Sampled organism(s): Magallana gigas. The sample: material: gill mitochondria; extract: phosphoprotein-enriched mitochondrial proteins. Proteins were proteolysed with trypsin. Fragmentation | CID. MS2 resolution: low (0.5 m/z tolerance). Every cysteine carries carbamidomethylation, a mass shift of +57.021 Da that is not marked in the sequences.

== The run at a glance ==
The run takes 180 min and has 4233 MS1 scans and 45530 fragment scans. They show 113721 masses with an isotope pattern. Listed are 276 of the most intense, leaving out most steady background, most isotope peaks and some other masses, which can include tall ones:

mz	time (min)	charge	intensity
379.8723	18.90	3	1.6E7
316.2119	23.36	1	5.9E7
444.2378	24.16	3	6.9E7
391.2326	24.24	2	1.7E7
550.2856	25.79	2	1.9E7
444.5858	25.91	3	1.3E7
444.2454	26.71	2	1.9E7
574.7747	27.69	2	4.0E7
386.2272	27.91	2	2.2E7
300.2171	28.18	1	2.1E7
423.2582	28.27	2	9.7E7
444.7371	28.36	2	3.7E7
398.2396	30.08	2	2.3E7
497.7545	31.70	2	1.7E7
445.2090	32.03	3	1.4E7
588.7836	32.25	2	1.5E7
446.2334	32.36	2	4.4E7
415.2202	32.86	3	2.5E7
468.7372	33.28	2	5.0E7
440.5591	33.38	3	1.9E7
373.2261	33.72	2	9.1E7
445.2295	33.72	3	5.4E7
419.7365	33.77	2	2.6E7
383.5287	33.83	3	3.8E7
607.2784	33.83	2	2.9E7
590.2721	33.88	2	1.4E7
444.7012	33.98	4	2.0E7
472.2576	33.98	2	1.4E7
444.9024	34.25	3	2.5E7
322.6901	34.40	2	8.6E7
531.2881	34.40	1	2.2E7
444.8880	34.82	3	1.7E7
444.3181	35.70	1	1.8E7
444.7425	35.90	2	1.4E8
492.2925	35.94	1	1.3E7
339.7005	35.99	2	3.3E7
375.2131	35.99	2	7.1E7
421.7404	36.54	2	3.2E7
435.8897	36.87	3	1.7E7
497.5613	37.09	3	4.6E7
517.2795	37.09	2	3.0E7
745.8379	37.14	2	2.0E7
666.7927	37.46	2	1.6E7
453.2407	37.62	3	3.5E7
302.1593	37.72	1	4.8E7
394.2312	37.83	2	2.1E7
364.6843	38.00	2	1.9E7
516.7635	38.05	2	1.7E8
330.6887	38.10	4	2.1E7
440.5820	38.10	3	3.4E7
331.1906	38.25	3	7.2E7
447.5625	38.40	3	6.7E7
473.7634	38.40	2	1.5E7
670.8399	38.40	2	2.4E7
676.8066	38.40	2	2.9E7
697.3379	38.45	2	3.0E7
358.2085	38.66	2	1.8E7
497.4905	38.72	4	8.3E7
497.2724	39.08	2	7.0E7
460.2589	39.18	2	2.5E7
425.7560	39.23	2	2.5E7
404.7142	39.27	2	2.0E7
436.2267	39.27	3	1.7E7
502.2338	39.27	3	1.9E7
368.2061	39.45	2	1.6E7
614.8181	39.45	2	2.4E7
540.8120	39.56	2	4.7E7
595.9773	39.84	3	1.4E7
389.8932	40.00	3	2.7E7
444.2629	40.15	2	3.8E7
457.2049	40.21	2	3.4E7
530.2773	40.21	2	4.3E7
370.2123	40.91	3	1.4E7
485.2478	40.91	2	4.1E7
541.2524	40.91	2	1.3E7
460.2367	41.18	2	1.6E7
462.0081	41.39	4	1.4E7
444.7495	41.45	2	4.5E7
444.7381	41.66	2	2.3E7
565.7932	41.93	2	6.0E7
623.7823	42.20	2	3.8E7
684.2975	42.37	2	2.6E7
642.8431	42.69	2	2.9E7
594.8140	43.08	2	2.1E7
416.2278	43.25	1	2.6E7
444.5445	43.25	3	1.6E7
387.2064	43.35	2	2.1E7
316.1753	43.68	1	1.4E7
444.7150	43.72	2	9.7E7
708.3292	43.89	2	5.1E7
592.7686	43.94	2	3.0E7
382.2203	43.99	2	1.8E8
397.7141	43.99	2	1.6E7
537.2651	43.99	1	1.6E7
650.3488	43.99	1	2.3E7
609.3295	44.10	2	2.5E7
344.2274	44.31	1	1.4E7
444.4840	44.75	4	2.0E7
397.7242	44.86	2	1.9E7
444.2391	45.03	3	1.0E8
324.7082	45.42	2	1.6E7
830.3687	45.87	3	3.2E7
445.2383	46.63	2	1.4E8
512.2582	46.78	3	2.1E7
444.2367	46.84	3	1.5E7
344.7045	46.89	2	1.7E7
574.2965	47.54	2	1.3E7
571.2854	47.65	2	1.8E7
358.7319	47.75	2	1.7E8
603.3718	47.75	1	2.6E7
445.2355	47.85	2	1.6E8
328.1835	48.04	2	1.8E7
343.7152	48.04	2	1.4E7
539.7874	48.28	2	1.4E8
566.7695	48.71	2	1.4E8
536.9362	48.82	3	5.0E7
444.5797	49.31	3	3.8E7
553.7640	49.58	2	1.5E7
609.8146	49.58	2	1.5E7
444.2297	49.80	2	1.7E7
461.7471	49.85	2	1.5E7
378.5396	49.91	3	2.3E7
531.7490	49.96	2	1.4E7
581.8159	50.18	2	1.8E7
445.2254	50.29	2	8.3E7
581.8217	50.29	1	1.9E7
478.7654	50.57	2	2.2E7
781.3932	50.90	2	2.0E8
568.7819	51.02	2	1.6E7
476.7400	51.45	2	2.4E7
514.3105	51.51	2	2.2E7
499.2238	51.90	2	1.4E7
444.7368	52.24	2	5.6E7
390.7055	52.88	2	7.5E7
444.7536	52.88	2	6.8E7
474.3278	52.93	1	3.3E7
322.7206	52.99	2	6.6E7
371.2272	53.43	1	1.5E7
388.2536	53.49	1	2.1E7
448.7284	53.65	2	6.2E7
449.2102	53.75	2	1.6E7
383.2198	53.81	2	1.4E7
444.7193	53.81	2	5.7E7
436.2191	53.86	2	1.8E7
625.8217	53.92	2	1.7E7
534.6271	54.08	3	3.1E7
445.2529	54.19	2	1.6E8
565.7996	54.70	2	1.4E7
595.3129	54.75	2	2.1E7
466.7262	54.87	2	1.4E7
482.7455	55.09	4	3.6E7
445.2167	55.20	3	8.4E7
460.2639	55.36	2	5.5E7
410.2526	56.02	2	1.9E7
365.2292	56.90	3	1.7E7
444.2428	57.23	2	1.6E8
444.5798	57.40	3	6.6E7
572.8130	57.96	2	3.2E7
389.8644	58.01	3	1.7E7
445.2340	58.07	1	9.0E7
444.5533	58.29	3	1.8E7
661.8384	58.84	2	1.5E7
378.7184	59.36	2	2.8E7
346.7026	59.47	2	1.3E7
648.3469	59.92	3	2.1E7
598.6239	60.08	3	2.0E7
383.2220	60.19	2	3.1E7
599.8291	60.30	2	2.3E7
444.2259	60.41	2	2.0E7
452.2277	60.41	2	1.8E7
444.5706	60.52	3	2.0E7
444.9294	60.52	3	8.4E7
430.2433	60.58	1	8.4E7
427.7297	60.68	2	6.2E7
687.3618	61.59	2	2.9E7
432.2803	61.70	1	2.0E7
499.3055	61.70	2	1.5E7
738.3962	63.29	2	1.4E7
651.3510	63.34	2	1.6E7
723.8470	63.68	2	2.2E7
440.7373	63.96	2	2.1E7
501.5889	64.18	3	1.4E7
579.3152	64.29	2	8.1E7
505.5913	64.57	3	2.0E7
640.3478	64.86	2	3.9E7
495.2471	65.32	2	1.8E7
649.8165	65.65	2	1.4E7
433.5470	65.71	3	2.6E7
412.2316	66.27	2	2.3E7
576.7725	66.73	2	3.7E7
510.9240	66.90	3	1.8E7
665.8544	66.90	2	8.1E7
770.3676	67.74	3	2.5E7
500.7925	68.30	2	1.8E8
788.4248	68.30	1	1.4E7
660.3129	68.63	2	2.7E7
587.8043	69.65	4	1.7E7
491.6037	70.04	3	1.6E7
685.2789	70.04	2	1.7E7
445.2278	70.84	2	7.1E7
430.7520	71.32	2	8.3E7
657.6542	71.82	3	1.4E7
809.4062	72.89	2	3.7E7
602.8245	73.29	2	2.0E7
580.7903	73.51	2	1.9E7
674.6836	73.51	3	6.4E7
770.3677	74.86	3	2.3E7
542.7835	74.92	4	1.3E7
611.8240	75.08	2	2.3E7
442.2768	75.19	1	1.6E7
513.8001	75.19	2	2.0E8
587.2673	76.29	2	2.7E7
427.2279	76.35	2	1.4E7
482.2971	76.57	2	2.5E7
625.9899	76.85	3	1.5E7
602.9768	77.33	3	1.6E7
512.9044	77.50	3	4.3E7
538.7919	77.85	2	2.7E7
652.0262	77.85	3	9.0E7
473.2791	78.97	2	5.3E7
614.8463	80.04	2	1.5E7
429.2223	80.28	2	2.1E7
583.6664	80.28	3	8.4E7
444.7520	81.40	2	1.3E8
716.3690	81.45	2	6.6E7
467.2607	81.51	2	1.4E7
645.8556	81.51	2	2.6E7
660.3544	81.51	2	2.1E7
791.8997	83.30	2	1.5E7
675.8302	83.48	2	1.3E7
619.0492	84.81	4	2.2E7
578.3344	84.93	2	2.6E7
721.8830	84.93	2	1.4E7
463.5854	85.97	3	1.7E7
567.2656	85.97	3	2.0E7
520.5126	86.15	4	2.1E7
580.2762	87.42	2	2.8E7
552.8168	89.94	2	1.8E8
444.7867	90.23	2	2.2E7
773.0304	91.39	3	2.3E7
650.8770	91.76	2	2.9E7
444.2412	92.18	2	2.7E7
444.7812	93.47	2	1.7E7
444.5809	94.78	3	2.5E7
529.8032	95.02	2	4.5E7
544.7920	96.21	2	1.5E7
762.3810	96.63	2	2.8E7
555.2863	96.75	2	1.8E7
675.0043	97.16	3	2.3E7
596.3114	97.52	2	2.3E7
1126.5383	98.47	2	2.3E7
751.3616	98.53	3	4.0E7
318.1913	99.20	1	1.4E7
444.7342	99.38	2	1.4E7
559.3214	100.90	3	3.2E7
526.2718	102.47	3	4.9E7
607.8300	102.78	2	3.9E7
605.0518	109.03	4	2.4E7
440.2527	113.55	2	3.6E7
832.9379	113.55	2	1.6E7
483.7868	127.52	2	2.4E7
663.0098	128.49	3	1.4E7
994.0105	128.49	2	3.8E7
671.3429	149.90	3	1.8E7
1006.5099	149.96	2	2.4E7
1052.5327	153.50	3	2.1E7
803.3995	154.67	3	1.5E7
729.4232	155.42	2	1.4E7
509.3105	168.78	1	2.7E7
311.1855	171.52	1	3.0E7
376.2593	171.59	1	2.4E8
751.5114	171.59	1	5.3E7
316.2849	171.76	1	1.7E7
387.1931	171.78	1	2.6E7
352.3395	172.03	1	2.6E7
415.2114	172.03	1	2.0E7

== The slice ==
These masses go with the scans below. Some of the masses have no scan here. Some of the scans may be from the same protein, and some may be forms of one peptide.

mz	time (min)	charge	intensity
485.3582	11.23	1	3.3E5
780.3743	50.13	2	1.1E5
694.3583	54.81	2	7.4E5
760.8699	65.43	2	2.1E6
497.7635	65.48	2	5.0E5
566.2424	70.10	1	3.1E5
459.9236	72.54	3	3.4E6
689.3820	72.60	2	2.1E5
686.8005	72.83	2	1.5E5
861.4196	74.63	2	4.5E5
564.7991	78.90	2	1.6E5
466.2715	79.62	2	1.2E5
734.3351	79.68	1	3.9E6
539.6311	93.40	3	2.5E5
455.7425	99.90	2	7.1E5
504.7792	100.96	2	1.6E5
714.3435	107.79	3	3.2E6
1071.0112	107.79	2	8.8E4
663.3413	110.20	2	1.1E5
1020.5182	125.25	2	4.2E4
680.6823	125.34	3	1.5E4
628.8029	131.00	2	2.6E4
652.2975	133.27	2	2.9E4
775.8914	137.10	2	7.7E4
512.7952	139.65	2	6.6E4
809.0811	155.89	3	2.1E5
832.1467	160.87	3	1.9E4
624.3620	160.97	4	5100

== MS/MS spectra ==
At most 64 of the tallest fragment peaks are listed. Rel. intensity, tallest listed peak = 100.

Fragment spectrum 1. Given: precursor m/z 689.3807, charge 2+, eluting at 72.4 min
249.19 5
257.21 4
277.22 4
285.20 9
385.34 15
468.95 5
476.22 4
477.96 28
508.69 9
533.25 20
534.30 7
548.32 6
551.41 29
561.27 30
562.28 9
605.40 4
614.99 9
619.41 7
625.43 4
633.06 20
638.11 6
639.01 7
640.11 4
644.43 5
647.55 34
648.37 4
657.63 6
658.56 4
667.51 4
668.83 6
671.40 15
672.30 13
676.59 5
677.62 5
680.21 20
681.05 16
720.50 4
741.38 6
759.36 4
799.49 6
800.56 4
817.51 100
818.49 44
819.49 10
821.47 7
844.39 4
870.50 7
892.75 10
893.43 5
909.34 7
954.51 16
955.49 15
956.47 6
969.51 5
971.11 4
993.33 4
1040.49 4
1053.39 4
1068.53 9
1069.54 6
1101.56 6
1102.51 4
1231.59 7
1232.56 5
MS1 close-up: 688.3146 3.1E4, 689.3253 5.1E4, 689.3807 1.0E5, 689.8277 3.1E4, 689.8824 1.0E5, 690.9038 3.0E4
Fragment matches: 619.41 (y5) | 720.50 (y6 +T) | 817.51 (y7 +P) | 954.51 (y8 +H) | 477.96 (y8++) | 1101.56 (y9 +F) | 551.41 (y9++) | 633.06 (y10++ +Y) | 277.22 (b2 +IY) | 561.27 (b4 +FH) | 759.36 (b6 +PT) | 955.49 (b8 +PV) | 1068.53 (b9 +L) | 1231.59 (b10 +Y) | 799.49 (y7-H2O) | 741.38 (b6-H2O) | 249.19 (a2) | 533.25 (a4) | 680.21 (prec-H2O++) | 562.28 (b4 13C) | 800.56 (y7-H2O 13C) | 818.49 (y7 13C) | 956.47 (b8 13C) | 1069.54 (b9 13C) | 1102.51 (y9 13C) | 1232.56 (b10 13C)
Interpretation: IYFHPTPVLYK (99%)
Protein: ATPase subunit 6 (Q9T7K7, Magallana gigas)

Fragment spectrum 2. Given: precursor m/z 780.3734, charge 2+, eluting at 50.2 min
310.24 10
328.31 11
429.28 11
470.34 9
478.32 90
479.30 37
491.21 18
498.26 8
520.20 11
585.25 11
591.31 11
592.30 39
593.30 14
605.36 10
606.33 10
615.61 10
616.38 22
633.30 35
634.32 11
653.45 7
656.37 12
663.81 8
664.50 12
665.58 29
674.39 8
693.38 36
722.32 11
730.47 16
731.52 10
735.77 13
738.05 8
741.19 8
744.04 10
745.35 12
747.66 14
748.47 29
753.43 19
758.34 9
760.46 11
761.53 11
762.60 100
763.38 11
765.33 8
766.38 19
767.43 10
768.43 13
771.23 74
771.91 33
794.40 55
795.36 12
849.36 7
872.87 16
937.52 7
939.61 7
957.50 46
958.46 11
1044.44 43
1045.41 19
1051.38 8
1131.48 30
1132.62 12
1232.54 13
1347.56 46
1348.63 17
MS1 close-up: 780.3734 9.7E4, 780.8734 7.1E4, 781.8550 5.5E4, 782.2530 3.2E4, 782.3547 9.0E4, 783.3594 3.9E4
Fragment matches: 491.21 (y4) | 592.30 (y5 +T) | 693.38 (y6 +T) | 794.40 (y7 +T) | 957.50 (y8 +Y) | 1044.44 (y9 +S) | 1131.48 (y10 +S) | 1232.54 (y11 +T) | 1347.56 (y12 +D) | 674.39 (y12++) | 328.31 (b3 +VID) | 429.28 (b4 +T) | 766.38 (b7 +SSY) | 939.61 (y8-H2O) | 310.24 (b3-H2O) | 498.26 (b5-H2O) | 585.25 (b6-H2O) | 849.36 (b8-H2O) | 771.23 (prec-H2O++) | 593.30 (y5 13C) | 767.43 (b7 13C) | 795.36 (y7 13C) | 958.46 (y8 13C) | 1045.41 (y9 13C) | 1132.62 (y10 13C) | 1348.63 (y12 13C)
Interpretation: VIDTSSYTTTDQTK (99%)
Protein: Uncharacterized protein (CGI_10000167, K1QNK8, Magallana gigas)

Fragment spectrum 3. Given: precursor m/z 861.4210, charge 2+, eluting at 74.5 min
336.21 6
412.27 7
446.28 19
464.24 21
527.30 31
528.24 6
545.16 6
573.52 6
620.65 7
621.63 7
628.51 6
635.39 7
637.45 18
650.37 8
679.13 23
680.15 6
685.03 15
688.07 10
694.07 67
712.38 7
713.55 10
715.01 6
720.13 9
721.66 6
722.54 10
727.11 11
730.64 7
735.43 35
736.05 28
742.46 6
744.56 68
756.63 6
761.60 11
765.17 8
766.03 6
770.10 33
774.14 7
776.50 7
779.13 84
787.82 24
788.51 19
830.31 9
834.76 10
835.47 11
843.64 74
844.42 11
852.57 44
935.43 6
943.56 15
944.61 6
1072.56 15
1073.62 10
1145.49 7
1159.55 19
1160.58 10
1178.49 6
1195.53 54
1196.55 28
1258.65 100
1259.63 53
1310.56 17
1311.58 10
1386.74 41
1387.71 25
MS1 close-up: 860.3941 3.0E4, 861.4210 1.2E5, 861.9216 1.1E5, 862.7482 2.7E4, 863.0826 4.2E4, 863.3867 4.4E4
Fragment matches: 336.21 (y3 +TSE) | 464.24 (y4 +Q) | 650.37 (y6 +SV) | 935.43 (y8 +RE) | 1195.53 (y10 +PY) | 1310.56 (y11 +D) | 720.13 (y12++ +Q) | 776.50 (y13++ +L) | 412.27 (b4) | 527.30 (b5 +D) | 943.56 (b8 +PYR) | 1072.56 (b9 +E) | 1159.55 (b10 +S) | 1258.65 (b11 +V) | 1386.74 (b12 +Q) | 694.07 (b12++) | 744.56 (b13++ +T) | 446.28 (y4-H2O) | 1178.49 (y10-NH3) | 852.57 (prec-H2O++) | 528.24 (b5 13C) | 944.61 (b8 13C) | 1073.62 (b9 13C) | 1160.58 (b10 13C) | 1196.55 (y10 13C) | 1259.63 (b11 13C) | 1311.58 (y11 13C) | 1387.71 (b12 13C)
Interpretation: IGLQDPYRESVQTSE (99%)
Protein: TGS domain-containing protein (A0A8W8KTS4, Magallana gigas)

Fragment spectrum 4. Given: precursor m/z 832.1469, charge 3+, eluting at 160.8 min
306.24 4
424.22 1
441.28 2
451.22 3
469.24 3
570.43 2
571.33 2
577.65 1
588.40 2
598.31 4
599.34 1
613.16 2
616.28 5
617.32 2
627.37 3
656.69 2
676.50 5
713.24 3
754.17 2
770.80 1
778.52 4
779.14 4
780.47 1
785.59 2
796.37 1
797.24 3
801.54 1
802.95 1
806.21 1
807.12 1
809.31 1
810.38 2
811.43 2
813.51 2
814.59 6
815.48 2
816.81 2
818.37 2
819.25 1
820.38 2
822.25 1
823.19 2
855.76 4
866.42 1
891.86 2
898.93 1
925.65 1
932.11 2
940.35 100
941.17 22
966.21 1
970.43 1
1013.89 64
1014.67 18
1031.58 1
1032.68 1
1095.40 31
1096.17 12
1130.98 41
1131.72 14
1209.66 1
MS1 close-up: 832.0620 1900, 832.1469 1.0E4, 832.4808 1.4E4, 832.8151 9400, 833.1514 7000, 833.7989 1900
Fragment matches: 785.59 (y7) | 656.69 (y12++) | 778.52 (y14++ +ML) | 940.35 (y17++ +PLL) | 1013.89 (y18++ +F) | 1095.40 (y19++ +Y) | 1130.98 (y20++ +A) | 306.24 (b3 +SFA) | 469.24 (b4 +Y) | 616.28 (b5 +F) | 855.76 (b15++) | 451.22 (b4-H2O) | 598.31 (b5-H2O) | 599.34 (b5-H2O 13C) | 617.32 (b5 13C)
Interpretation: SFAYFPLLMLSAVIRPVTLTVR (99%)
Protein: ATPase subunit 6 (Q9T7K7, Magallana gigas)

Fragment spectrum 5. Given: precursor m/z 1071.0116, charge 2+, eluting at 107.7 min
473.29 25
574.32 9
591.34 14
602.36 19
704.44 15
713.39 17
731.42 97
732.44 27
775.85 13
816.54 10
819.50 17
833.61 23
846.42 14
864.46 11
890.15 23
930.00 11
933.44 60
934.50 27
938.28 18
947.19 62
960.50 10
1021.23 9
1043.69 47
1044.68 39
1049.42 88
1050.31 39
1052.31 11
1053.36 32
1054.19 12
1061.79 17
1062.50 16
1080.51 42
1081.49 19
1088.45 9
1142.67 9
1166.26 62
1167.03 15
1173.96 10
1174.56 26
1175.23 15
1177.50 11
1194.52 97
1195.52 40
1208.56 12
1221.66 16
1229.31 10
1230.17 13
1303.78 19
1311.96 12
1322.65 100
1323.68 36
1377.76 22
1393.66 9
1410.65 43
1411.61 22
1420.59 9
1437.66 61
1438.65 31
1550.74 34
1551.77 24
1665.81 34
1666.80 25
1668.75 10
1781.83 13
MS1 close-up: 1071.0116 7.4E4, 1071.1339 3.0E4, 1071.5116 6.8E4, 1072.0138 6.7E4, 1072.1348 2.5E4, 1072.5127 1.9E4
Fragment matches: 473.29 (y5) | 602.36 (y6 +E) | 731.42 (y7 +E) | 846.42 (y8 +D) | 933.44 (y9 +S) | 1080.51 (y10 +F) | 1194.52 (y11 +N) | 1322.65 (y12 +K) | 1437.66 (y13 +D) | 1550.74 (y14 +L) | 775.85 (y14++) | 1665.81 (y15 +D) | 833.61 (y15++) | 890.15 (y16++ +I) | 947.19 (y17++ +N) | 591.34 (b5) | 704.44 (b6 +L) | 819.50 (b7 +D) | 1208.56 (b10 +KNF) | 1410.65 (b12 +SD) | 1668.75 (b14 +EE) | 1781.83 (b15 +I) | 713.39 (y7-H2O) | 1177.50 (y11-NH3) | 574.32 (b5-NH3) | 1393.66 (b12-NH3) | 732.44 (y7 13C) | 934.50 (y9 13C) | 1081.49 (y10 13C) | 1195.52 (y11 13C) | 1323.68 (y12 13C) | 1411.61 (b12 13C) | 1438.65 (y13 13C) | 1551.77 (y14 13C) | 1666.80 (y15 13C)
Interpretation: TFNIDLDKNFSDEEIGAGR (99%)
Protein: Failed axon connections-like protein (A0A8W8KY14, Magallana gigas)

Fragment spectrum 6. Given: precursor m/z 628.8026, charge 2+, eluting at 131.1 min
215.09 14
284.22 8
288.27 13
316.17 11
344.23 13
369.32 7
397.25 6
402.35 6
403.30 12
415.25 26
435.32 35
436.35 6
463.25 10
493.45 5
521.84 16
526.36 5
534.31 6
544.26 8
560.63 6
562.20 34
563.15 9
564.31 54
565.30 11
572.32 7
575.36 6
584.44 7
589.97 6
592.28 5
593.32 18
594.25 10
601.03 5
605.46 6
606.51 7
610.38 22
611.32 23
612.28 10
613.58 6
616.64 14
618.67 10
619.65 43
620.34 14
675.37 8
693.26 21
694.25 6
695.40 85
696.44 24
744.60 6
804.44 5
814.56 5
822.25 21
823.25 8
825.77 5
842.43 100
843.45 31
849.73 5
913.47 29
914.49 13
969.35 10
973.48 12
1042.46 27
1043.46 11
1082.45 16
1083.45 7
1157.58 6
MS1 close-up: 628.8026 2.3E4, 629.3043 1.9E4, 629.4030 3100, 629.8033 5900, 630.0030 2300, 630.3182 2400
Fragment matches: 288.27 (y2 +LR) | 435.32 (y3 +F) | 564.31 (y4 +E) | 695.40 (y5 +M) | 842.43 (y6 +F) | 913.47 (y7 +A) | 1042.46 (y8 +E) | 521.84 (y8++) | 1157.58 (y9 +D) | 215.09 (b2 +VD) | 344.23 (b3 +E) | 415.25 (b4 +A) | 562.20 (b5 +F) | 693.26 (b6 +M) | 822.25 (b7 +E) | 969.35 (b8 +F) | 1082.45 (b9 +L) | 397.25 (b4-H2O) | 544.26 (b5-H2O) | 675.37 (b6-H2O) | 804.44 (b7-H2O) | 316.17 (a3) | 534.31 (a5) | 619.65 (prec-H2O++) | 436.35 (y3 13C) | 563.15 (b5 13C) | 565.30 (y4 13C) | 694.25 (b6 13C) | 696.44 (y5 13C) | 823.25 (b7 13C) | 843.45 (y6 13C) | 914.49 (y7 13C) | 1043.46 (y8 13C) | 1083.45 (b9 13C)
Interpretation: VDEAFMEFLR (99%)
Protein: Heat shock 70 kDa protein 12B (A0A8W8L698, Magallana gigas)

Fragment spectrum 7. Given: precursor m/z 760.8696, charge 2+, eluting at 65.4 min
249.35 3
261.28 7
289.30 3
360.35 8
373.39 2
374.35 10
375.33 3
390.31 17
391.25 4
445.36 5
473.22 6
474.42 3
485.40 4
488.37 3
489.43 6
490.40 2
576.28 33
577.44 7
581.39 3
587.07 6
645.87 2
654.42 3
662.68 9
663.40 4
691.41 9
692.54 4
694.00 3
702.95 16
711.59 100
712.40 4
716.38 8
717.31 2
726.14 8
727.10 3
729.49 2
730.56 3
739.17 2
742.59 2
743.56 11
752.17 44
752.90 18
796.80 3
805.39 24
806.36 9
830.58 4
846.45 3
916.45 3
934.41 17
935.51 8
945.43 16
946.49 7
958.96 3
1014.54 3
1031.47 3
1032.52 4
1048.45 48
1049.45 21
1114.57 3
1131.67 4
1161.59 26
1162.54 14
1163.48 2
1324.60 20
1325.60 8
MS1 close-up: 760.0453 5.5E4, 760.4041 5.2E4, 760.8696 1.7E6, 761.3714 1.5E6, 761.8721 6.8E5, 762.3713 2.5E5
Fragment matches: 289.30 (y2 +NR) | 390.31 (y3 +T) | 489.43 (y4 +V) | 576.28 (y5 +S) | 691.41 (y6 +D) | 805.39 (y7 +N) | 934.41 (y8 +E) | 1048.45 (y9 +N) | 1161.59 (y10 +L) | 581.39 (y10++) | 1324.60 (y11 +Y) | 662.68 (y11++) | 711.59 (y12++ +P) | 360.35 (b3 +VPY) | 473.22 (b4 +L) | 716.38 (b6 +NE) | 945.43 (b8 +ND) | 1032.52 (b9 +S) | 1131.67 (b10 +V) | 916.45 (y8-H2O) | 1031.47 (y9-NH3) | 1014.54 (b9-H2O) | 1114.57 (b10-NH3) | 445.36 (a4) | 752.17 (prec-H2O++) | 391.25 (y3 13C) | 490.40 (y4 13C) | 577.44 (y5 13C) | 692.54 (y6 13C) | 717.31 (b6 13C) | 806.36 (y7 13C) | 935.51 (y8 13C) | 946.49 (b8 13C) | 1049.45 (y9 13C) | 1162.54 (y10 13C) | 1325.60 (y11 13C)
Interpretation: VPYLNENDSVTNR (99%)
Protein: Failed axon connections-like protein (A0A8W8KY14, Magallana gigas)

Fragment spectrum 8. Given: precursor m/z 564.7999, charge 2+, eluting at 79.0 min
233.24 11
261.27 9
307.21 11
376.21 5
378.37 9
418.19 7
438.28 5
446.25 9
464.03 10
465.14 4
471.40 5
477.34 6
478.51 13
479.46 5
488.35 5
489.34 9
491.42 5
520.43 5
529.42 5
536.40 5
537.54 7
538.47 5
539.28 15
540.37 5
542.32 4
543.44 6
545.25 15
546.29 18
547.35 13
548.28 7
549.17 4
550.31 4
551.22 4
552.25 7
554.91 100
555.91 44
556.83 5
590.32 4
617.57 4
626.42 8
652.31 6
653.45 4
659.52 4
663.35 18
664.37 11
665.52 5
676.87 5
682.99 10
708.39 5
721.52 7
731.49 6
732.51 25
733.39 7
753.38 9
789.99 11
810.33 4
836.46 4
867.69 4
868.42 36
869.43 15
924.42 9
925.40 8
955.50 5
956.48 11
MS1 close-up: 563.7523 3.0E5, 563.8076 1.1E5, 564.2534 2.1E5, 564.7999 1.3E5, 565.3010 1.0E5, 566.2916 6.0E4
Fragment matches: 438.28 (y3 +YQK) | 539.28 (y4 +T) | 652.31 (y5 +I) | 753.38 (y6 +T) | 868.42 (y7 +D) | 261.27 (b2 +LF) | 376.21 (b3 +D) | 477.34 (b4 +T) | 590.32 (b5 +I) | 836.46 (b7-H2O) | 233.24 (a2) | 663.35 (a6) | 540.37 (y4 13C) | 869.43 (y7 13C)
Interpretation: LFDTITYQK (99%)
Protein: Aminopeptidase (A0A8W8J4P5, Magallana gigas)

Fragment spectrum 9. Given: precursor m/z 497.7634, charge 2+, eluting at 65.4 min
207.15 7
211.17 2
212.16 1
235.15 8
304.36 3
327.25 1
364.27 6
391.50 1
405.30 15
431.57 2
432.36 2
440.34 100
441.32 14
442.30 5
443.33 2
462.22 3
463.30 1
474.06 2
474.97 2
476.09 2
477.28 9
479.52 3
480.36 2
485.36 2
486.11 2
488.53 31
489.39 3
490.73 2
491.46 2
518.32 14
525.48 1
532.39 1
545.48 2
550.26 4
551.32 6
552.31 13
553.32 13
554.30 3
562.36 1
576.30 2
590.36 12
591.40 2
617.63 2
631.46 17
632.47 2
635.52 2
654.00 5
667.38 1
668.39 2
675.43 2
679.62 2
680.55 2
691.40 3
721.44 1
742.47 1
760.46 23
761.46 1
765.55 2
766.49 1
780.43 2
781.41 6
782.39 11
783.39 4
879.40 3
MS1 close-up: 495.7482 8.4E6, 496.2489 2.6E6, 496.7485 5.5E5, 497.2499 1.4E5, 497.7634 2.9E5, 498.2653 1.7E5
Fragment matches: 405.30 (y3 +TER) | 518.32 (y4 +L) | 631.46 (y5 +L) | 760.46 (y6 +E) | 462.22 (y7++ +Y) | 235.15 (b2 +AY) | 364.27 (b3 +E) | 477.28 (b4 +L) | 590.36 (b5 +L) | 691.40 (b6 +T) | 207.15 (a2) | 488.53 (prec-H2O++) | 591.40 (b5 13C) | 632.47 (y5 13C) | 761.46 (y6 13C)
Interpretation: AYELLTER (99%)
Protein: TGS domain-containing protein (A0A8W8KTS4, Magallana gigas)

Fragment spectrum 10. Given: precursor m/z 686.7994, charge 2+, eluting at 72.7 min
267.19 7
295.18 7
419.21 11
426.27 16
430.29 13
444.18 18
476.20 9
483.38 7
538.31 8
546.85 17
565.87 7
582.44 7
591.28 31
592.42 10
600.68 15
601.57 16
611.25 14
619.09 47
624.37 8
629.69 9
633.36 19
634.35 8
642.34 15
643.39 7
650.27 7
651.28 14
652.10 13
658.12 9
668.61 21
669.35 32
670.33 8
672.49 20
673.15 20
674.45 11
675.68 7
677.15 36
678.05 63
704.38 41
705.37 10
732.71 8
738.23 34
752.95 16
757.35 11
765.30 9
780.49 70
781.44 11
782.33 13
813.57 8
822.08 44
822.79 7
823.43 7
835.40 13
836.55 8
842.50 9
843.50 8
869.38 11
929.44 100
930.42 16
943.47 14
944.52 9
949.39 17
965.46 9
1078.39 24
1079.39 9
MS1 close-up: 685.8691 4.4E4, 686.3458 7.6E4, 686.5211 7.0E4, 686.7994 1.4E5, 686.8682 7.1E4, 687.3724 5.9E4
Fragment matches: 476.20 (y4) | 591.28 (y5 +D) | 704.38 (y6 +I) | 835.40 (y7 +M) | 949.39 (y8 +N) | 1078.39 (y9 +E) | 295.18 (b2 +YM) | 538.31 (b4 +EN) | 669.35 (b5 +M) | 782.33 (b6 +I) | 651.28 (b5-H2O) | 765.30 (b6-NH3) | 267.19 (a2) | 678.05 (prec-H2O++) | 592.42 (y5 13C) | 670.33 (b5 13C) | 705.37 (y6 13C) | 836.55 (y7 13C) | 1079.39 (y9 13C)
Interpretation: YMENMIDTEAR (99%)
Protein: AAA+ ATPase domain-containing protein (A0A8W8KEP7, Magallana gigas)

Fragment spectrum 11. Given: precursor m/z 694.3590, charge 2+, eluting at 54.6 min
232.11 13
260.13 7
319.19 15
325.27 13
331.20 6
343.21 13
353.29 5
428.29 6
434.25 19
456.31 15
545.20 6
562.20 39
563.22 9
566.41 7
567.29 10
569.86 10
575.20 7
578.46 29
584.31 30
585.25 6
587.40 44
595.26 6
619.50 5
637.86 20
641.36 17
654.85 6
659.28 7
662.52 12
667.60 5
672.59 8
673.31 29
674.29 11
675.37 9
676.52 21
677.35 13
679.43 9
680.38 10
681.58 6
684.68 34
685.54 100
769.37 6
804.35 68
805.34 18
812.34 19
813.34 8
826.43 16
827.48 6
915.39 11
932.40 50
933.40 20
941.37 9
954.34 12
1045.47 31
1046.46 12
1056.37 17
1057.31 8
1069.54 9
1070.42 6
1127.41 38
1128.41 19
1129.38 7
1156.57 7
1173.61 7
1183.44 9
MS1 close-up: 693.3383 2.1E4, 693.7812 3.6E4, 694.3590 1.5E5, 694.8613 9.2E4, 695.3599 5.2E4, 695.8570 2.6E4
Fragment matches: 232.11 (y2 +GR) | 319.19 (y3 +S) | 434.25 (y4 +D) | 562.20 (y5 +Q) | 804.35 (y7 +LE) | 932.40 (y8 +Q) | 1045.47 (y9 +L) | 1173.61 (y10 +Q) | 587.40 (y10++) | 637.86 (y11++ +T) | 343.21 (b3 +ITQ) | 456.31 (b4 +L) | 584.31 (b5 +Q) | 826.43 (b7 +LE) | 1069.54 (b9 +QD) | 545.20 (y5-NH3) | 673.31 (y6-H2O) | 915.39 (y8-NH3) | 578.46 (y10-H2O++) | 325.27 (b3-H2O) | 566.41 (b5-H2O) | 567.29 (b5-NH3) | 679.43 (b6-H2O) | 680.38 (b6-NH3) | 428.29 (a4) | 685.54 (prec-H2O++) | 563.22 (y5 13C) | 585.25 (b5 13C) | 681.58 (b6-NH3 13C) | 805.34 (y7 13C) | 827.48 (b7 13C) | 933.40 (y8 13C) | 1046.46 (y9 13C) | 1070.42 (b9 13C)
Interpretation: ITQLQLEQDSGR (99%)
Protein: Glutamyl-tRNA(Gln) amidotransferase subunit B, mitochondrial (A0A8W8LDL0, Magallana gigas)

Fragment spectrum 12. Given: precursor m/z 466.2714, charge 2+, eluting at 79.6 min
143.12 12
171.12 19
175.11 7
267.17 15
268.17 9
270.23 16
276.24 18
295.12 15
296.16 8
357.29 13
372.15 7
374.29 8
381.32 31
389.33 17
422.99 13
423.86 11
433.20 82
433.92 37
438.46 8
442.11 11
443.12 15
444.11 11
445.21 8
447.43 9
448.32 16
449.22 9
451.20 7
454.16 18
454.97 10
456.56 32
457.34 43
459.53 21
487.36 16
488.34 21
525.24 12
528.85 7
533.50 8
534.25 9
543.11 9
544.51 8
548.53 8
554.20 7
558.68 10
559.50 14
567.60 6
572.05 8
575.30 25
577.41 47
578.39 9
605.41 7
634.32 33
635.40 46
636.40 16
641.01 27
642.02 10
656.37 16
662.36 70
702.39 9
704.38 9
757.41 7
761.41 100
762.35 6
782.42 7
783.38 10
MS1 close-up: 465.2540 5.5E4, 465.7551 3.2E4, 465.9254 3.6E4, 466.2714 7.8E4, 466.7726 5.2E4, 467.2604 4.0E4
Fragment matches: 175.11 (y1 +R) | 276.24 (y2 +T) | 389.33 (y3 +L) | 575.30 (y4 +W) | 662.36 (y5 +S) | 761.41 (y6 +V) | 381.32 (y6++) | 171.12 (b2 +AV) | 270.23 (b3 +V) | 357.29 (b4 +S) | 656.37 (b6 +WL) | 757.41 (b7 +T) | 525.24 (b5-H2O) | 143.12 (a2) | 457.34 (prec-H2O++) | 762.35 (y6 13C)
Interpretation: AVVSWLTR (99%)
Protein: AAA+ ATPase domain-containing protein (A0A8W8KEP7, Magallana gigas)

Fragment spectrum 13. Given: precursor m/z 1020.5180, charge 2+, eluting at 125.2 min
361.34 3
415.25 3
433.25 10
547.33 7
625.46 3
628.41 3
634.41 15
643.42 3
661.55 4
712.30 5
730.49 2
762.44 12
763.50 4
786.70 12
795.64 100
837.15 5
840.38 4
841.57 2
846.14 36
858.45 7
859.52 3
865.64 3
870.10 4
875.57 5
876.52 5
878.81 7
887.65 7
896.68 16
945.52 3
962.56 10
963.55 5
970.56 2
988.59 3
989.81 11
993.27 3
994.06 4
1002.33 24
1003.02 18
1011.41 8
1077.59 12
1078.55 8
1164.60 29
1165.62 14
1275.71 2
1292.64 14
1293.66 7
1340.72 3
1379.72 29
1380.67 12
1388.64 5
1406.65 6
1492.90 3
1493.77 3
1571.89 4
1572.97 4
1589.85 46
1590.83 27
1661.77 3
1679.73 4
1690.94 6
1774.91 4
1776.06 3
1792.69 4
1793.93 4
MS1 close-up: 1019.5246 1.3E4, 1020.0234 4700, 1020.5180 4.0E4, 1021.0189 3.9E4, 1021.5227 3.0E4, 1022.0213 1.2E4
Fragment matches: 361.34 (y3 +ITK) | 547.33 (y4 +W) | 634.41 (y5 +S) | 762.44 (y6 +Q) | 875.57 (y7 +L) | 962.56 (y8 +S) | 1077.59 (y9 +D) | 1164.60 (y10 +S) | 1292.64 (y11 +Q) | 1379.72 (y12 +S) | 1492.90 (y13 +L) | 1589.85 (y14 +P) | 795.64 (y14++) | 1690.94 (y15 +T) | 846.14 (y15++) | 896.68 (y16++ +T) | 876.52 (b8) | 963.55 (b9 +S) | 1078.55 (b10 +D) | 1406.65 (b13 +SLQ) | 1493.77 (b14 +S) | 1679.73 (b15 +W) | 1275.71 (y11-NH3) | 1571.89 (y14-H2O) | 786.70 (y14-H2O++) | 433.25 (b4-H2O) | 643.42 (b6-H2O) | 730.49 (b7-H2O) | 1388.64 (b13-H2O) | 1661.77 (b15-H2O) | 1011.41 (prec-H2O++) | 763.50 (y6 13C) | 1293.66 (y11 13C) | 1380.67 (y12 13C) | 1572.97 (y14-H2O 13C) | 1590.83 (y14 13C)
Interpretation: TFTTPLSQSDSLQSWITK (99%)
Protein: Uncharacterized protein (A0A8W8L898, Magallana gigas)

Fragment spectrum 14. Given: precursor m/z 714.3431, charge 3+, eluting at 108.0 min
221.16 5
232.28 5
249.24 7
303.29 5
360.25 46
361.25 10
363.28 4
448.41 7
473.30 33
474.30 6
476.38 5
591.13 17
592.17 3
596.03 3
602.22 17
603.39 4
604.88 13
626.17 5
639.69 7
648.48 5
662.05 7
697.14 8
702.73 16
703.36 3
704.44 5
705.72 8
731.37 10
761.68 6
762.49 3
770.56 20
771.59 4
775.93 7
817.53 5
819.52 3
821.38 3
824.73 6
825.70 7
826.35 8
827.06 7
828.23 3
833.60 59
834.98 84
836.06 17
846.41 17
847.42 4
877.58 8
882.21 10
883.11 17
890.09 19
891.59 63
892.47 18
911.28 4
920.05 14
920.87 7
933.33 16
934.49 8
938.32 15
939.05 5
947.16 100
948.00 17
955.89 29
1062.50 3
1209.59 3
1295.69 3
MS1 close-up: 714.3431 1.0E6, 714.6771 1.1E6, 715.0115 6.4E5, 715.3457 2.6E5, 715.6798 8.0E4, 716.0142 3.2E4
Same neutral mass as scan 5, at another charge and at about the same time. Shared peaks include that scan's y6, y7, y8, y9, y14++, y15++, y16++ and y17++.
Fragment matches: 232.28 (y2 +GR) | 303.29 (y3 +A) | 360.25 (y4 +G) | 473.30 (y5 +I) | 602.22 (y6 +E) | 731.37 (y7 +E) | 846.41 (y8 +D) | 933.33 (y9 +S) | 662.05 (y12++ +KNF) | 775.93 (y14++ +LD) | 833.60 (y15++ +D) | 890.09 (y16++ +I) | 947.16 (y17++ +N) | 249.24 (b2 +TF) | 363.28 (b3 +N) | 476.38 (b4 +I) | 591.13 (b5 +D) | 704.44 (b6 +L) | 819.52 (b7 +D) | 604.88 (b10++ +KNF) | 1295.69 (b11 +S) | 648.48 (b11++) | 705.72 (b12++ +D) | 770.56 (b13++ +E) | 834.98 (b14++ +E) | 891.59 (b15++ +I) | 920.05 (b16++ +G) | 955.89 (b17++ +A) | 221.16 (a2) | 697.14 (b12-H2O++ or b12-NH3++) | 938.32 (y17-H2O++ or y17-NH3++) | 361.25 (y4 13C) | 592.17 (b5 13C) | 603.39 (y6 13C) | 847.42 (y8 13C) | 934.49 (y9 13C)
Interpretation: TFNIDLDKNFSDEEIGAGR (99%)
Protein: Failed axon connections-like protein (A0A8W8KY14, Magallana gigas)

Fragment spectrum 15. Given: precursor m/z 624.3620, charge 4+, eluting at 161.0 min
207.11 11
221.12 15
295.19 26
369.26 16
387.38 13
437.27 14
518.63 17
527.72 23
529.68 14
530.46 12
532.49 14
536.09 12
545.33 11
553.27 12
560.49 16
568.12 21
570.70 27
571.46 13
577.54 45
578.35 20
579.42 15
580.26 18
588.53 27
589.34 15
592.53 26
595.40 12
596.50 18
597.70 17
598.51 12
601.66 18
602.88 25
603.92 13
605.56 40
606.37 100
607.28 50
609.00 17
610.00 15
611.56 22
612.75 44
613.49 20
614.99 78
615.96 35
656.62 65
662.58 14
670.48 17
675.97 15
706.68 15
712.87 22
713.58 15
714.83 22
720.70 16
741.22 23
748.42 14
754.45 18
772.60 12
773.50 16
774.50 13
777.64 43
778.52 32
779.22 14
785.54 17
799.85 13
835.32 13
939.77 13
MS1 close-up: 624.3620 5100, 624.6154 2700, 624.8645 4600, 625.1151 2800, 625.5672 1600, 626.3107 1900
Fragment matches: 785.54 (y7) | 577.54 (y10++ +VIR) | 612.75 (y11++ +A) | 656.62 (y12++ +S) | 712.87 (y13++ +L) | 835.32 (y15++ +LM) | 777.64 (b14++) | 207.11 (a2)
Interpretation: SFAYFPLLMLSAVIRPVTLTVR (99%)
Protein: ATPase subunit 6 (Q9T7K7, Magallana gigas)

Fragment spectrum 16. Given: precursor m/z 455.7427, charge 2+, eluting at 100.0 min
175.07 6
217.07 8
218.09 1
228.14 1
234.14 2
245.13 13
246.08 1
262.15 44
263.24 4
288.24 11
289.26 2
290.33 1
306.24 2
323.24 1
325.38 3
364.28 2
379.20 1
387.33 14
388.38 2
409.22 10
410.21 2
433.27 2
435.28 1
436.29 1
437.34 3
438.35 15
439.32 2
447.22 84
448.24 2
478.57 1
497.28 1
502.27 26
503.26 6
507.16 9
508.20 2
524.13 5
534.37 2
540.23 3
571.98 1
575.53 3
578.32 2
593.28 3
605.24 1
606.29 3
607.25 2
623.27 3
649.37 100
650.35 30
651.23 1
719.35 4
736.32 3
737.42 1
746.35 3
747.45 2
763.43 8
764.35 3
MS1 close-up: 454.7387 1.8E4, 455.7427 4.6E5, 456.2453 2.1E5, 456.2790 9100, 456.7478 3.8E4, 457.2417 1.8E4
Fragment matches: 175.07 (y1 +R) | 288.24 (y2 +L) | 387.33 (y3 +V) | 502.27 (y4 +D) | 649.37 (y5 +F) | 325.38 (y5++) | 763.43 (y6 +N) | 262.15 (b2 +FN) | 409.22 (b3 +F) | 524.13 (b4 +D) | 623.27 (b5 +V) | 736.32 (b6 +L) | 746.35 (y6-NH3) | 245.13 (b2-NH3) | 507.16 (b4-NH3) | 606.29 (b5-NH3) | 719.35 (b6-NH3) | 234.14 (a2) | 447.22 (prec-H2O++) | 388.38 (y3 13C) | 410.21 (b3 13C) | 503.26 (y4 13C) | 508.20 (b4-NH3 13C) | 607.25 (b5-NH3 13C) | 650.35 (y5 13C) | 737.42 (b6 13C) | 764.35 (y6 13C)
Interpretation: FNFDVLR (99%)
Protein: L-ascorbate oxidase (A0A8W8NRE0, Magallana gigas)

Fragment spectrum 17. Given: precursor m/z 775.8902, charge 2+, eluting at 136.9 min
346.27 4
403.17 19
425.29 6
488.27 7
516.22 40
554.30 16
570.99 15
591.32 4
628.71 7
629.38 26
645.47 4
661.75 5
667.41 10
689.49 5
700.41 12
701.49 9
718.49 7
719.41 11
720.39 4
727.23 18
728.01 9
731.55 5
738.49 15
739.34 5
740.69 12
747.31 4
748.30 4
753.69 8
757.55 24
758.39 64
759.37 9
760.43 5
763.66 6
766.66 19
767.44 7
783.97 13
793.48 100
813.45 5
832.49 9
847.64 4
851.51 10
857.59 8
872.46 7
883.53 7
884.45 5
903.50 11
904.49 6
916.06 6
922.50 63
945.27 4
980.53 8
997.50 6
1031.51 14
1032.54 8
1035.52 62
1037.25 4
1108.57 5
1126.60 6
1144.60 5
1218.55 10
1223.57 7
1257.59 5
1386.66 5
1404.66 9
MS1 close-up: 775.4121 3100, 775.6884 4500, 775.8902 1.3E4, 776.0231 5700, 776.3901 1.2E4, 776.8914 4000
Fragment matches: 667.41 (y5) | 738.49 (y6 +A) | 851.51 (y7 +L) | 1223.57 (y10 +DQE) | 719.41 (y12++ +DV) | 700.41 (b6) | 813.45 (b7 +L) | 884.45 (b8 +A) | 997.50 (b9 +L) | 1126.60 (b10 +E) | 1257.59 (b11 +M) | 1404.66 (b12 +F) | 1386.66 (b12-H2O) | 554.30 (y4 or b5-NH3) | 739.34 (y6 13C)
Interpretation: LDVDQELALEMFK (99%)
Protein: TGS domain-containing protein (A0A8W8KTS4, Magallana gigas)

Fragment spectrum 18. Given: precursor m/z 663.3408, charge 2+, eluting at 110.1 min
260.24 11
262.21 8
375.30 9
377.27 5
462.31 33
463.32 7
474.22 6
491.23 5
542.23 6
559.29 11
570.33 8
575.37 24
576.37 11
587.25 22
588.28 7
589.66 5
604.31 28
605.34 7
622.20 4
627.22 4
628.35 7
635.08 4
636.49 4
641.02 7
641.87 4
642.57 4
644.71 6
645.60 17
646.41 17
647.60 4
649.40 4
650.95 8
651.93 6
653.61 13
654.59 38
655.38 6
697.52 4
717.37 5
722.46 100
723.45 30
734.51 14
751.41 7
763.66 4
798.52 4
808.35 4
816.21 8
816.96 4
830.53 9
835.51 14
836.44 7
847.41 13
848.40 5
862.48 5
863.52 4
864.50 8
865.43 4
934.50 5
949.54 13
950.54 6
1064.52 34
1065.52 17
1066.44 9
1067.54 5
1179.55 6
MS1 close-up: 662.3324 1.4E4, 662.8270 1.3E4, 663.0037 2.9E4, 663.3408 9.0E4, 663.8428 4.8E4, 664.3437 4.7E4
Fragment matches: 260.24 (y2 +IK) | 375.30 (y3 +D) | 462.31 (y4 +S) | 575.37 (y5 +L) | 722.46 (y6 +F) | 835.51 (y7 +I) | 949.54 (y8 +N) | 1064.52 (y9 +D) | 262.21 (b2 +FN) | 377.27 (b3 +D) | 491.23 (b4 +N) | 604.31 (b5 +I) | 751.41 (b6 +F) | 864.50 (b7 +L) | 1179.55 (b10 +SDI) | 474.22 (b4-NH3) | 587.25 (b5-NH3) | 847.41 (b7-NH3) | 934.50 (b8-NH3) | 654.59 (prec-H2O++) | 576.37 (y5 13C) | 588.28 (b5-NH3 13C) | 605.34 (b5 13C) | 723.45 (y6 13C) | 848.40 (b7-NH3 13C) | 865.43 (b7 13C) | 950.54 (y8 13C) | 1065.52 (y9 13C)
Interpretation: FNDNIFLSDIK (99%)
Protein: Uncharacterized protein (A0A8W8L898, Magallana gigas)

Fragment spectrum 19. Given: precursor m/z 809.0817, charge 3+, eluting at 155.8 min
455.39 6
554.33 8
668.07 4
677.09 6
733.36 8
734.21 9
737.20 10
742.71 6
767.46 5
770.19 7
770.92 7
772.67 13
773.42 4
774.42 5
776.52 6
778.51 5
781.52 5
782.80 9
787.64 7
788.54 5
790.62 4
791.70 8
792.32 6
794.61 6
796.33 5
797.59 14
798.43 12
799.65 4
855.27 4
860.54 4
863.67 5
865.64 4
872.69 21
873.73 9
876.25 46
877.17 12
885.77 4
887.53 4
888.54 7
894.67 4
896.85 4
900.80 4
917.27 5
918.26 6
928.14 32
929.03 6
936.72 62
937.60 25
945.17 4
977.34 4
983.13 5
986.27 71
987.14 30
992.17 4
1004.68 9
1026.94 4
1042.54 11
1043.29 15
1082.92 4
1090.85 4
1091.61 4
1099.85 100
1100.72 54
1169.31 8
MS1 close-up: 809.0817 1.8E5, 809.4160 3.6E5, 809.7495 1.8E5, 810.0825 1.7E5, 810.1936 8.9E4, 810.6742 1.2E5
Fragment matches: 1004.68 (y8) | 737.20 (y12++) | 772.67 (y13++ +A) | 872.69 (y15++ +EA) | 936.72 (y16++ +Q) | 986.27 (y17++ +V) | 1042.54 (y18++ +L) | 1099.85 (y19++ +N) | 455.39 (b4) | 554.33 (b5 +V)
Interpretation: VQNLVQEAANIIQSHSCVTWK (90%)
Protein: Uncharacterized protein (CGI_10000167, K1QNK8, Magallana gigas)

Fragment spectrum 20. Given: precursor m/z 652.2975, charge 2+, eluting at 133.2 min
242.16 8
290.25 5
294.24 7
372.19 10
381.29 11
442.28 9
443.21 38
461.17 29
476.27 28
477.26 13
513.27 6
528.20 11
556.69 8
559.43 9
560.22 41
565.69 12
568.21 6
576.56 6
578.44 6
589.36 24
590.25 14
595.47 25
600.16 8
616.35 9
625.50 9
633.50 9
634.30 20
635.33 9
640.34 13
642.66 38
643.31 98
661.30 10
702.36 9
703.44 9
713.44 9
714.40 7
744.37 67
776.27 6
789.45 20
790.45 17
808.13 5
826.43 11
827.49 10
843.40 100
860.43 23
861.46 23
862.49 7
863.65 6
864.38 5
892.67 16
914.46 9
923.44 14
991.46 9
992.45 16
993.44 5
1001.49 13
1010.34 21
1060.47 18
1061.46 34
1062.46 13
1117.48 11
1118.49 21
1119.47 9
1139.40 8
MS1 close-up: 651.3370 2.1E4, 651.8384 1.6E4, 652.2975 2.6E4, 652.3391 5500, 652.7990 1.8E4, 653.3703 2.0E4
Fragment matches: 294.24 (y2 +FK) | 381.29 (y3 +S) | 528.20 (y4 +F) | 744.37 (y6 +TD) | 843.40 (y7 +V) | 914.46 (y8 +A) | 1001.49 (y9 +S) | 461.17 (b4) | 560.22 (b5 +V) | 661.30 (b6 +T) | 776.27 (b7 +D) | 923.44 (b8 +F) | 1010.34 (b9 +S) | 826.43 (y7-NH3) | 372.19 (b3-H2O) | 443.21 (b4-H2O) | 992.45 (b9-H2O) | 1139.40 (b10-H2O) | 993.44 (b9-H2O 13C)
Interpretation: [Acetyl]-MESAVTDFSFK (99%)
Protein: Serpin domain-containing protein (A0A8W8IJN7, Magallana gigas)

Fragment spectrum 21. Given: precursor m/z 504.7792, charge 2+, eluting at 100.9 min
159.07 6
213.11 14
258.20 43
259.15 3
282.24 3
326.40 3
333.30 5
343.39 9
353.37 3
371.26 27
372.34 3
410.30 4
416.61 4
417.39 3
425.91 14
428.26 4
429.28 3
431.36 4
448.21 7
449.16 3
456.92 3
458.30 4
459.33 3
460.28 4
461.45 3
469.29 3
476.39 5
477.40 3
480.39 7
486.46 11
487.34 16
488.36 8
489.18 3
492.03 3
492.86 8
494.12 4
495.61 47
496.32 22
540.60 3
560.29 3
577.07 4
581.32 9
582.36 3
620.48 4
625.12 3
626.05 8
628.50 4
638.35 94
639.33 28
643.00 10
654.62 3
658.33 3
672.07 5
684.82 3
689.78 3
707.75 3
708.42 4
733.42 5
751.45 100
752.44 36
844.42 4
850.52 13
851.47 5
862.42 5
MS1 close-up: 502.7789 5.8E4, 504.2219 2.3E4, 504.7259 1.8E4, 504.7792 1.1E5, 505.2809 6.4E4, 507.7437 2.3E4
Fragment matches: 333.30 (y2 +WK) | 480.39 (y3 +F) | 581.32 (y4 +T) | 638.35 (y5 +G) | 751.45 (y6 +L) | 850.52 (y7 +V) | 425.91 (y7++) | 258.20 (b3 +TGV) | 371.26 (b4 +L) | 428.26 (b5 +G) | 862.42 (b8 +TFW) | 733.42 (y6-H2O) | 410.30 (b5-H2O) | 658.33 (b7-H2O) | 844.42 (b8-H2O) | 495.61 (prec-H2O++) | 372.34 (b4 13C) | 582.36 (y4 13C) | 639.33 (y5 13C) | 752.44 (y6 13C) | 851.47 (y7 13C)
Interpretation: TGVLGTFWK (99%)
Protein: Protein kish (A0A8W8K714, Magallana gigas)

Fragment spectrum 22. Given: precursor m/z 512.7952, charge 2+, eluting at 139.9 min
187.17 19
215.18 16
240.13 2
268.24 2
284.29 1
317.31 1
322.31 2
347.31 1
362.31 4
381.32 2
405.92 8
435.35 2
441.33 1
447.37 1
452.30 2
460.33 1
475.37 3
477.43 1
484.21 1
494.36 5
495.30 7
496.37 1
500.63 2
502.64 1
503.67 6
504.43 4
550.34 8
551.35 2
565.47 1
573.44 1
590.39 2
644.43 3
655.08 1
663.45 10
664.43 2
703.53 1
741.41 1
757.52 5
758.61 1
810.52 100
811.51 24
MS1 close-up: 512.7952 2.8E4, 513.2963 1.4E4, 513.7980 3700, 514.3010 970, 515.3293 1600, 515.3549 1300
Fragment matches: 322.31 (y2 +FR) | 435.35 (y3 +I) | 550.34 (y4 +D) | 663.45 (y5 +L) | 810.52 (y6 +F) | 405.92 (y6++) | 215.18 (b2 +TI) | 362.31 (b3 +F) | 475.37 (b4 +L) | 187.17 (a2) | 551.35 (y4 13C) | 664.43 (y5 13C) | 811.51 (y6 13C)
Interpretation: TIFLDIFR (99%)
Protein: N-terminal EF-hand calcium-binding protein 1 (A0A8W8KGE5, Magallana gigas)

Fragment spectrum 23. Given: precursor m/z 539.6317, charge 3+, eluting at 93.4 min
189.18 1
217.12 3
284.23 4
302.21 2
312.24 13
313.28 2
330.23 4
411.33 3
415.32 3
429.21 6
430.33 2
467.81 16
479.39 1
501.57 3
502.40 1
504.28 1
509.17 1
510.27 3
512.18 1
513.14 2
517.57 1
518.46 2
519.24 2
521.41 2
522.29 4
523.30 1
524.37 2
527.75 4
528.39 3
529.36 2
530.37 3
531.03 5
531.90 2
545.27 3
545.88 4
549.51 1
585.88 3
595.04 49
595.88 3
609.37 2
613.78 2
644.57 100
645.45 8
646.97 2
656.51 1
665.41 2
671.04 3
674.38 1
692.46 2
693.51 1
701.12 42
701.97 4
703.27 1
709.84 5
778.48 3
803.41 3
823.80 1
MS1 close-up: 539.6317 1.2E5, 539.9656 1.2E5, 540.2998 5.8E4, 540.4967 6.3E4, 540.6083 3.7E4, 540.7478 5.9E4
Fragment matches: 692.46 (y6) | 415.32 (y7++ +H) | 545.27 (y9++ +PY) | 595.04 (y10++ +V) | 644.57 (y11++ +V) | 701.12 (y12++ +I) | 467.81 (y12+++) | 217.12 (b2 +DT) | 330.23 (b3 +I) | 429.21 (b4 +V) | 528.39 (b5 +V) | 312.24 (b3-H2O) | 411.33 (b4-H2O) | 510.27 (b5-H2O) | 430.33 (b4 13C) | 693.51 (y6 13C)
Interpretation: DTIVVPYHGYAIIR (99%)
Protein: L-ascorbate oxidase (A0A8W8NRE0, Magallana gigas)

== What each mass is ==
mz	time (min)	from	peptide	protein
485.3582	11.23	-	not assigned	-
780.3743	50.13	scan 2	VIDTSSYTTTDQTK	Uncharacterized protein (K1QNK8)
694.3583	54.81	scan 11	ITQLQLEQDSGR	Glutamyl-tRNA(Gln) amidotransferase subunit B, mitochondrial (A0A8W8LDL0)
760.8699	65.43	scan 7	VPYLNENDSVTNR	Failed axon connections-like protein (A0A8W8KY14)
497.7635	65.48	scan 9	AYELLTER	TGS domain-containing protein (A0A8W8KTS4)
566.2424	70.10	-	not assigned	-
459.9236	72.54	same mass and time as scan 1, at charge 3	IYFHPTPVLYK	ATPase subunit 6 (Q9T7K7)
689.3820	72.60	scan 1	IYFHPTPVLYK	ATPase subunit 6 (Q9T7K7)
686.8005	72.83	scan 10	YMENMIDTEAR	AAA+ ATPase domain-containing protein (A0A8W8KEP7)
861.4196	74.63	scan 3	IGLQDPYRESVQTSE	TGS domain-containing protein (A0A8W8KTS4)
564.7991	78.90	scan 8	LFDTITYQK	Aminopeptidase (A0A8W8J4P5)
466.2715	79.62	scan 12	AVVSWLTR	AAA+ ATPase domain-containing protein (A0A8W8KEP7)
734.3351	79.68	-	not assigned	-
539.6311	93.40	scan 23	DTIVVPYHGYAIIR	L-ascorbate oxidase (A0A8W8NRE0)
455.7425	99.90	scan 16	FNFDVLR	L-ascorbate oxidase (A0A8W8NRE0)
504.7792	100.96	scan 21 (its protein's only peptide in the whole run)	TGVLGTFWK	Protein kish (A0A8W8K714) (rests on one peptide)
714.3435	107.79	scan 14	TFNIDLDKNFSDEEIGAGR	Failed axon connections-like protein (A0A8W8KY14)
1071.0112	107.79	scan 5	TFNIDLDKNFSDEEIGAGR	Failed axon connections-like protein (A0A8W8KY14)
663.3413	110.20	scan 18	FNDNIFLSDIK	Uncharacterized protein (A0A8W8L898)
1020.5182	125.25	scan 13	TFTTPLSQSDSLQSWITK	Uncharacterized protein (A0A8W8L898)
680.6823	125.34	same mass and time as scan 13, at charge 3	TFTTPLSQSDSLQSWITK	Uncharacterized protein (A0A8W8L898)
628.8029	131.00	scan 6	VDEAFMEFLR	Heat shock 70 kDa protein 12B (A0A8W8L698)
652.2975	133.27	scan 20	[Acetyl]-MESAVTDFSFK	Serpin domain-containing protein (A0A8W8IJN7)
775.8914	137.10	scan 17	LDVDQELALEMFK	TGS domain-containing protein (A0A8W8KTS4)
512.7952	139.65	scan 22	TIFLDIFR	N-terminal EF-hand calcium-binding protein 1 (A0A8W8KGE5)
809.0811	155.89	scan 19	VQNLVQEAANIIQSHSCVTWK	Uncharacterized protein (K1QNK8)
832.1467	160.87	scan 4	SFAYFPLLMLSAVIRPVTLTVR	ATPase subunit 6 (Q9T7K7)
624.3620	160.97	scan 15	SFAYFPLLMLSAVIRPVTLTVR	ATPase subunit 6 (Q9T7K7)

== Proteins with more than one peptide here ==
- Scans 1, 4 and 15: 2 peptides of ATPase subunit 6 (Q9T7K7, Magallana gigas). These scans cover residues 132-153 and 214-224 of its 230 residues.
- Scans 2 and 19: 2 peptides of Uncharacterized protein (CGI_10000167, K1QNK8, Magallana gigas). These scans cover residues 56-90 of its 106 residues.
- Scans 3, 9 and 17: 3 peptides of TGS domain-containing protein (A0A8W8KTS4, Magallana gigas). These scans cover residues 226-238, 320-327 and 331-345 of its 345 residues.
- Scans 5, 7 and 14: 2 peptides of Failed axon connections-like protein (A0A8W8KY14, Magallana gigas). These scans cover residues 77-89 and 118-136 of its 297 residues.
- Scans 10 and 12: 2 peptides of AAA+ ATPase domain-containing protein (A0A8W8KEP7, Magallana gigas). These scans cover residues 613-620 and 726-736 of its 946 residues.
- Scans 13 and 18: 2 peptides of Uncharacterized protein (A0A8W8L898, Magallana gigas). These scans cover residues 191-201 and 208-225 of its 1210 residues.
- Scans 16 and 23: 2 peptides of L-ascorbate oxidase (A0A8W8NRE0, Magallana gigas). These scans cover residues 391-397 and 553-566 of its 689 residues.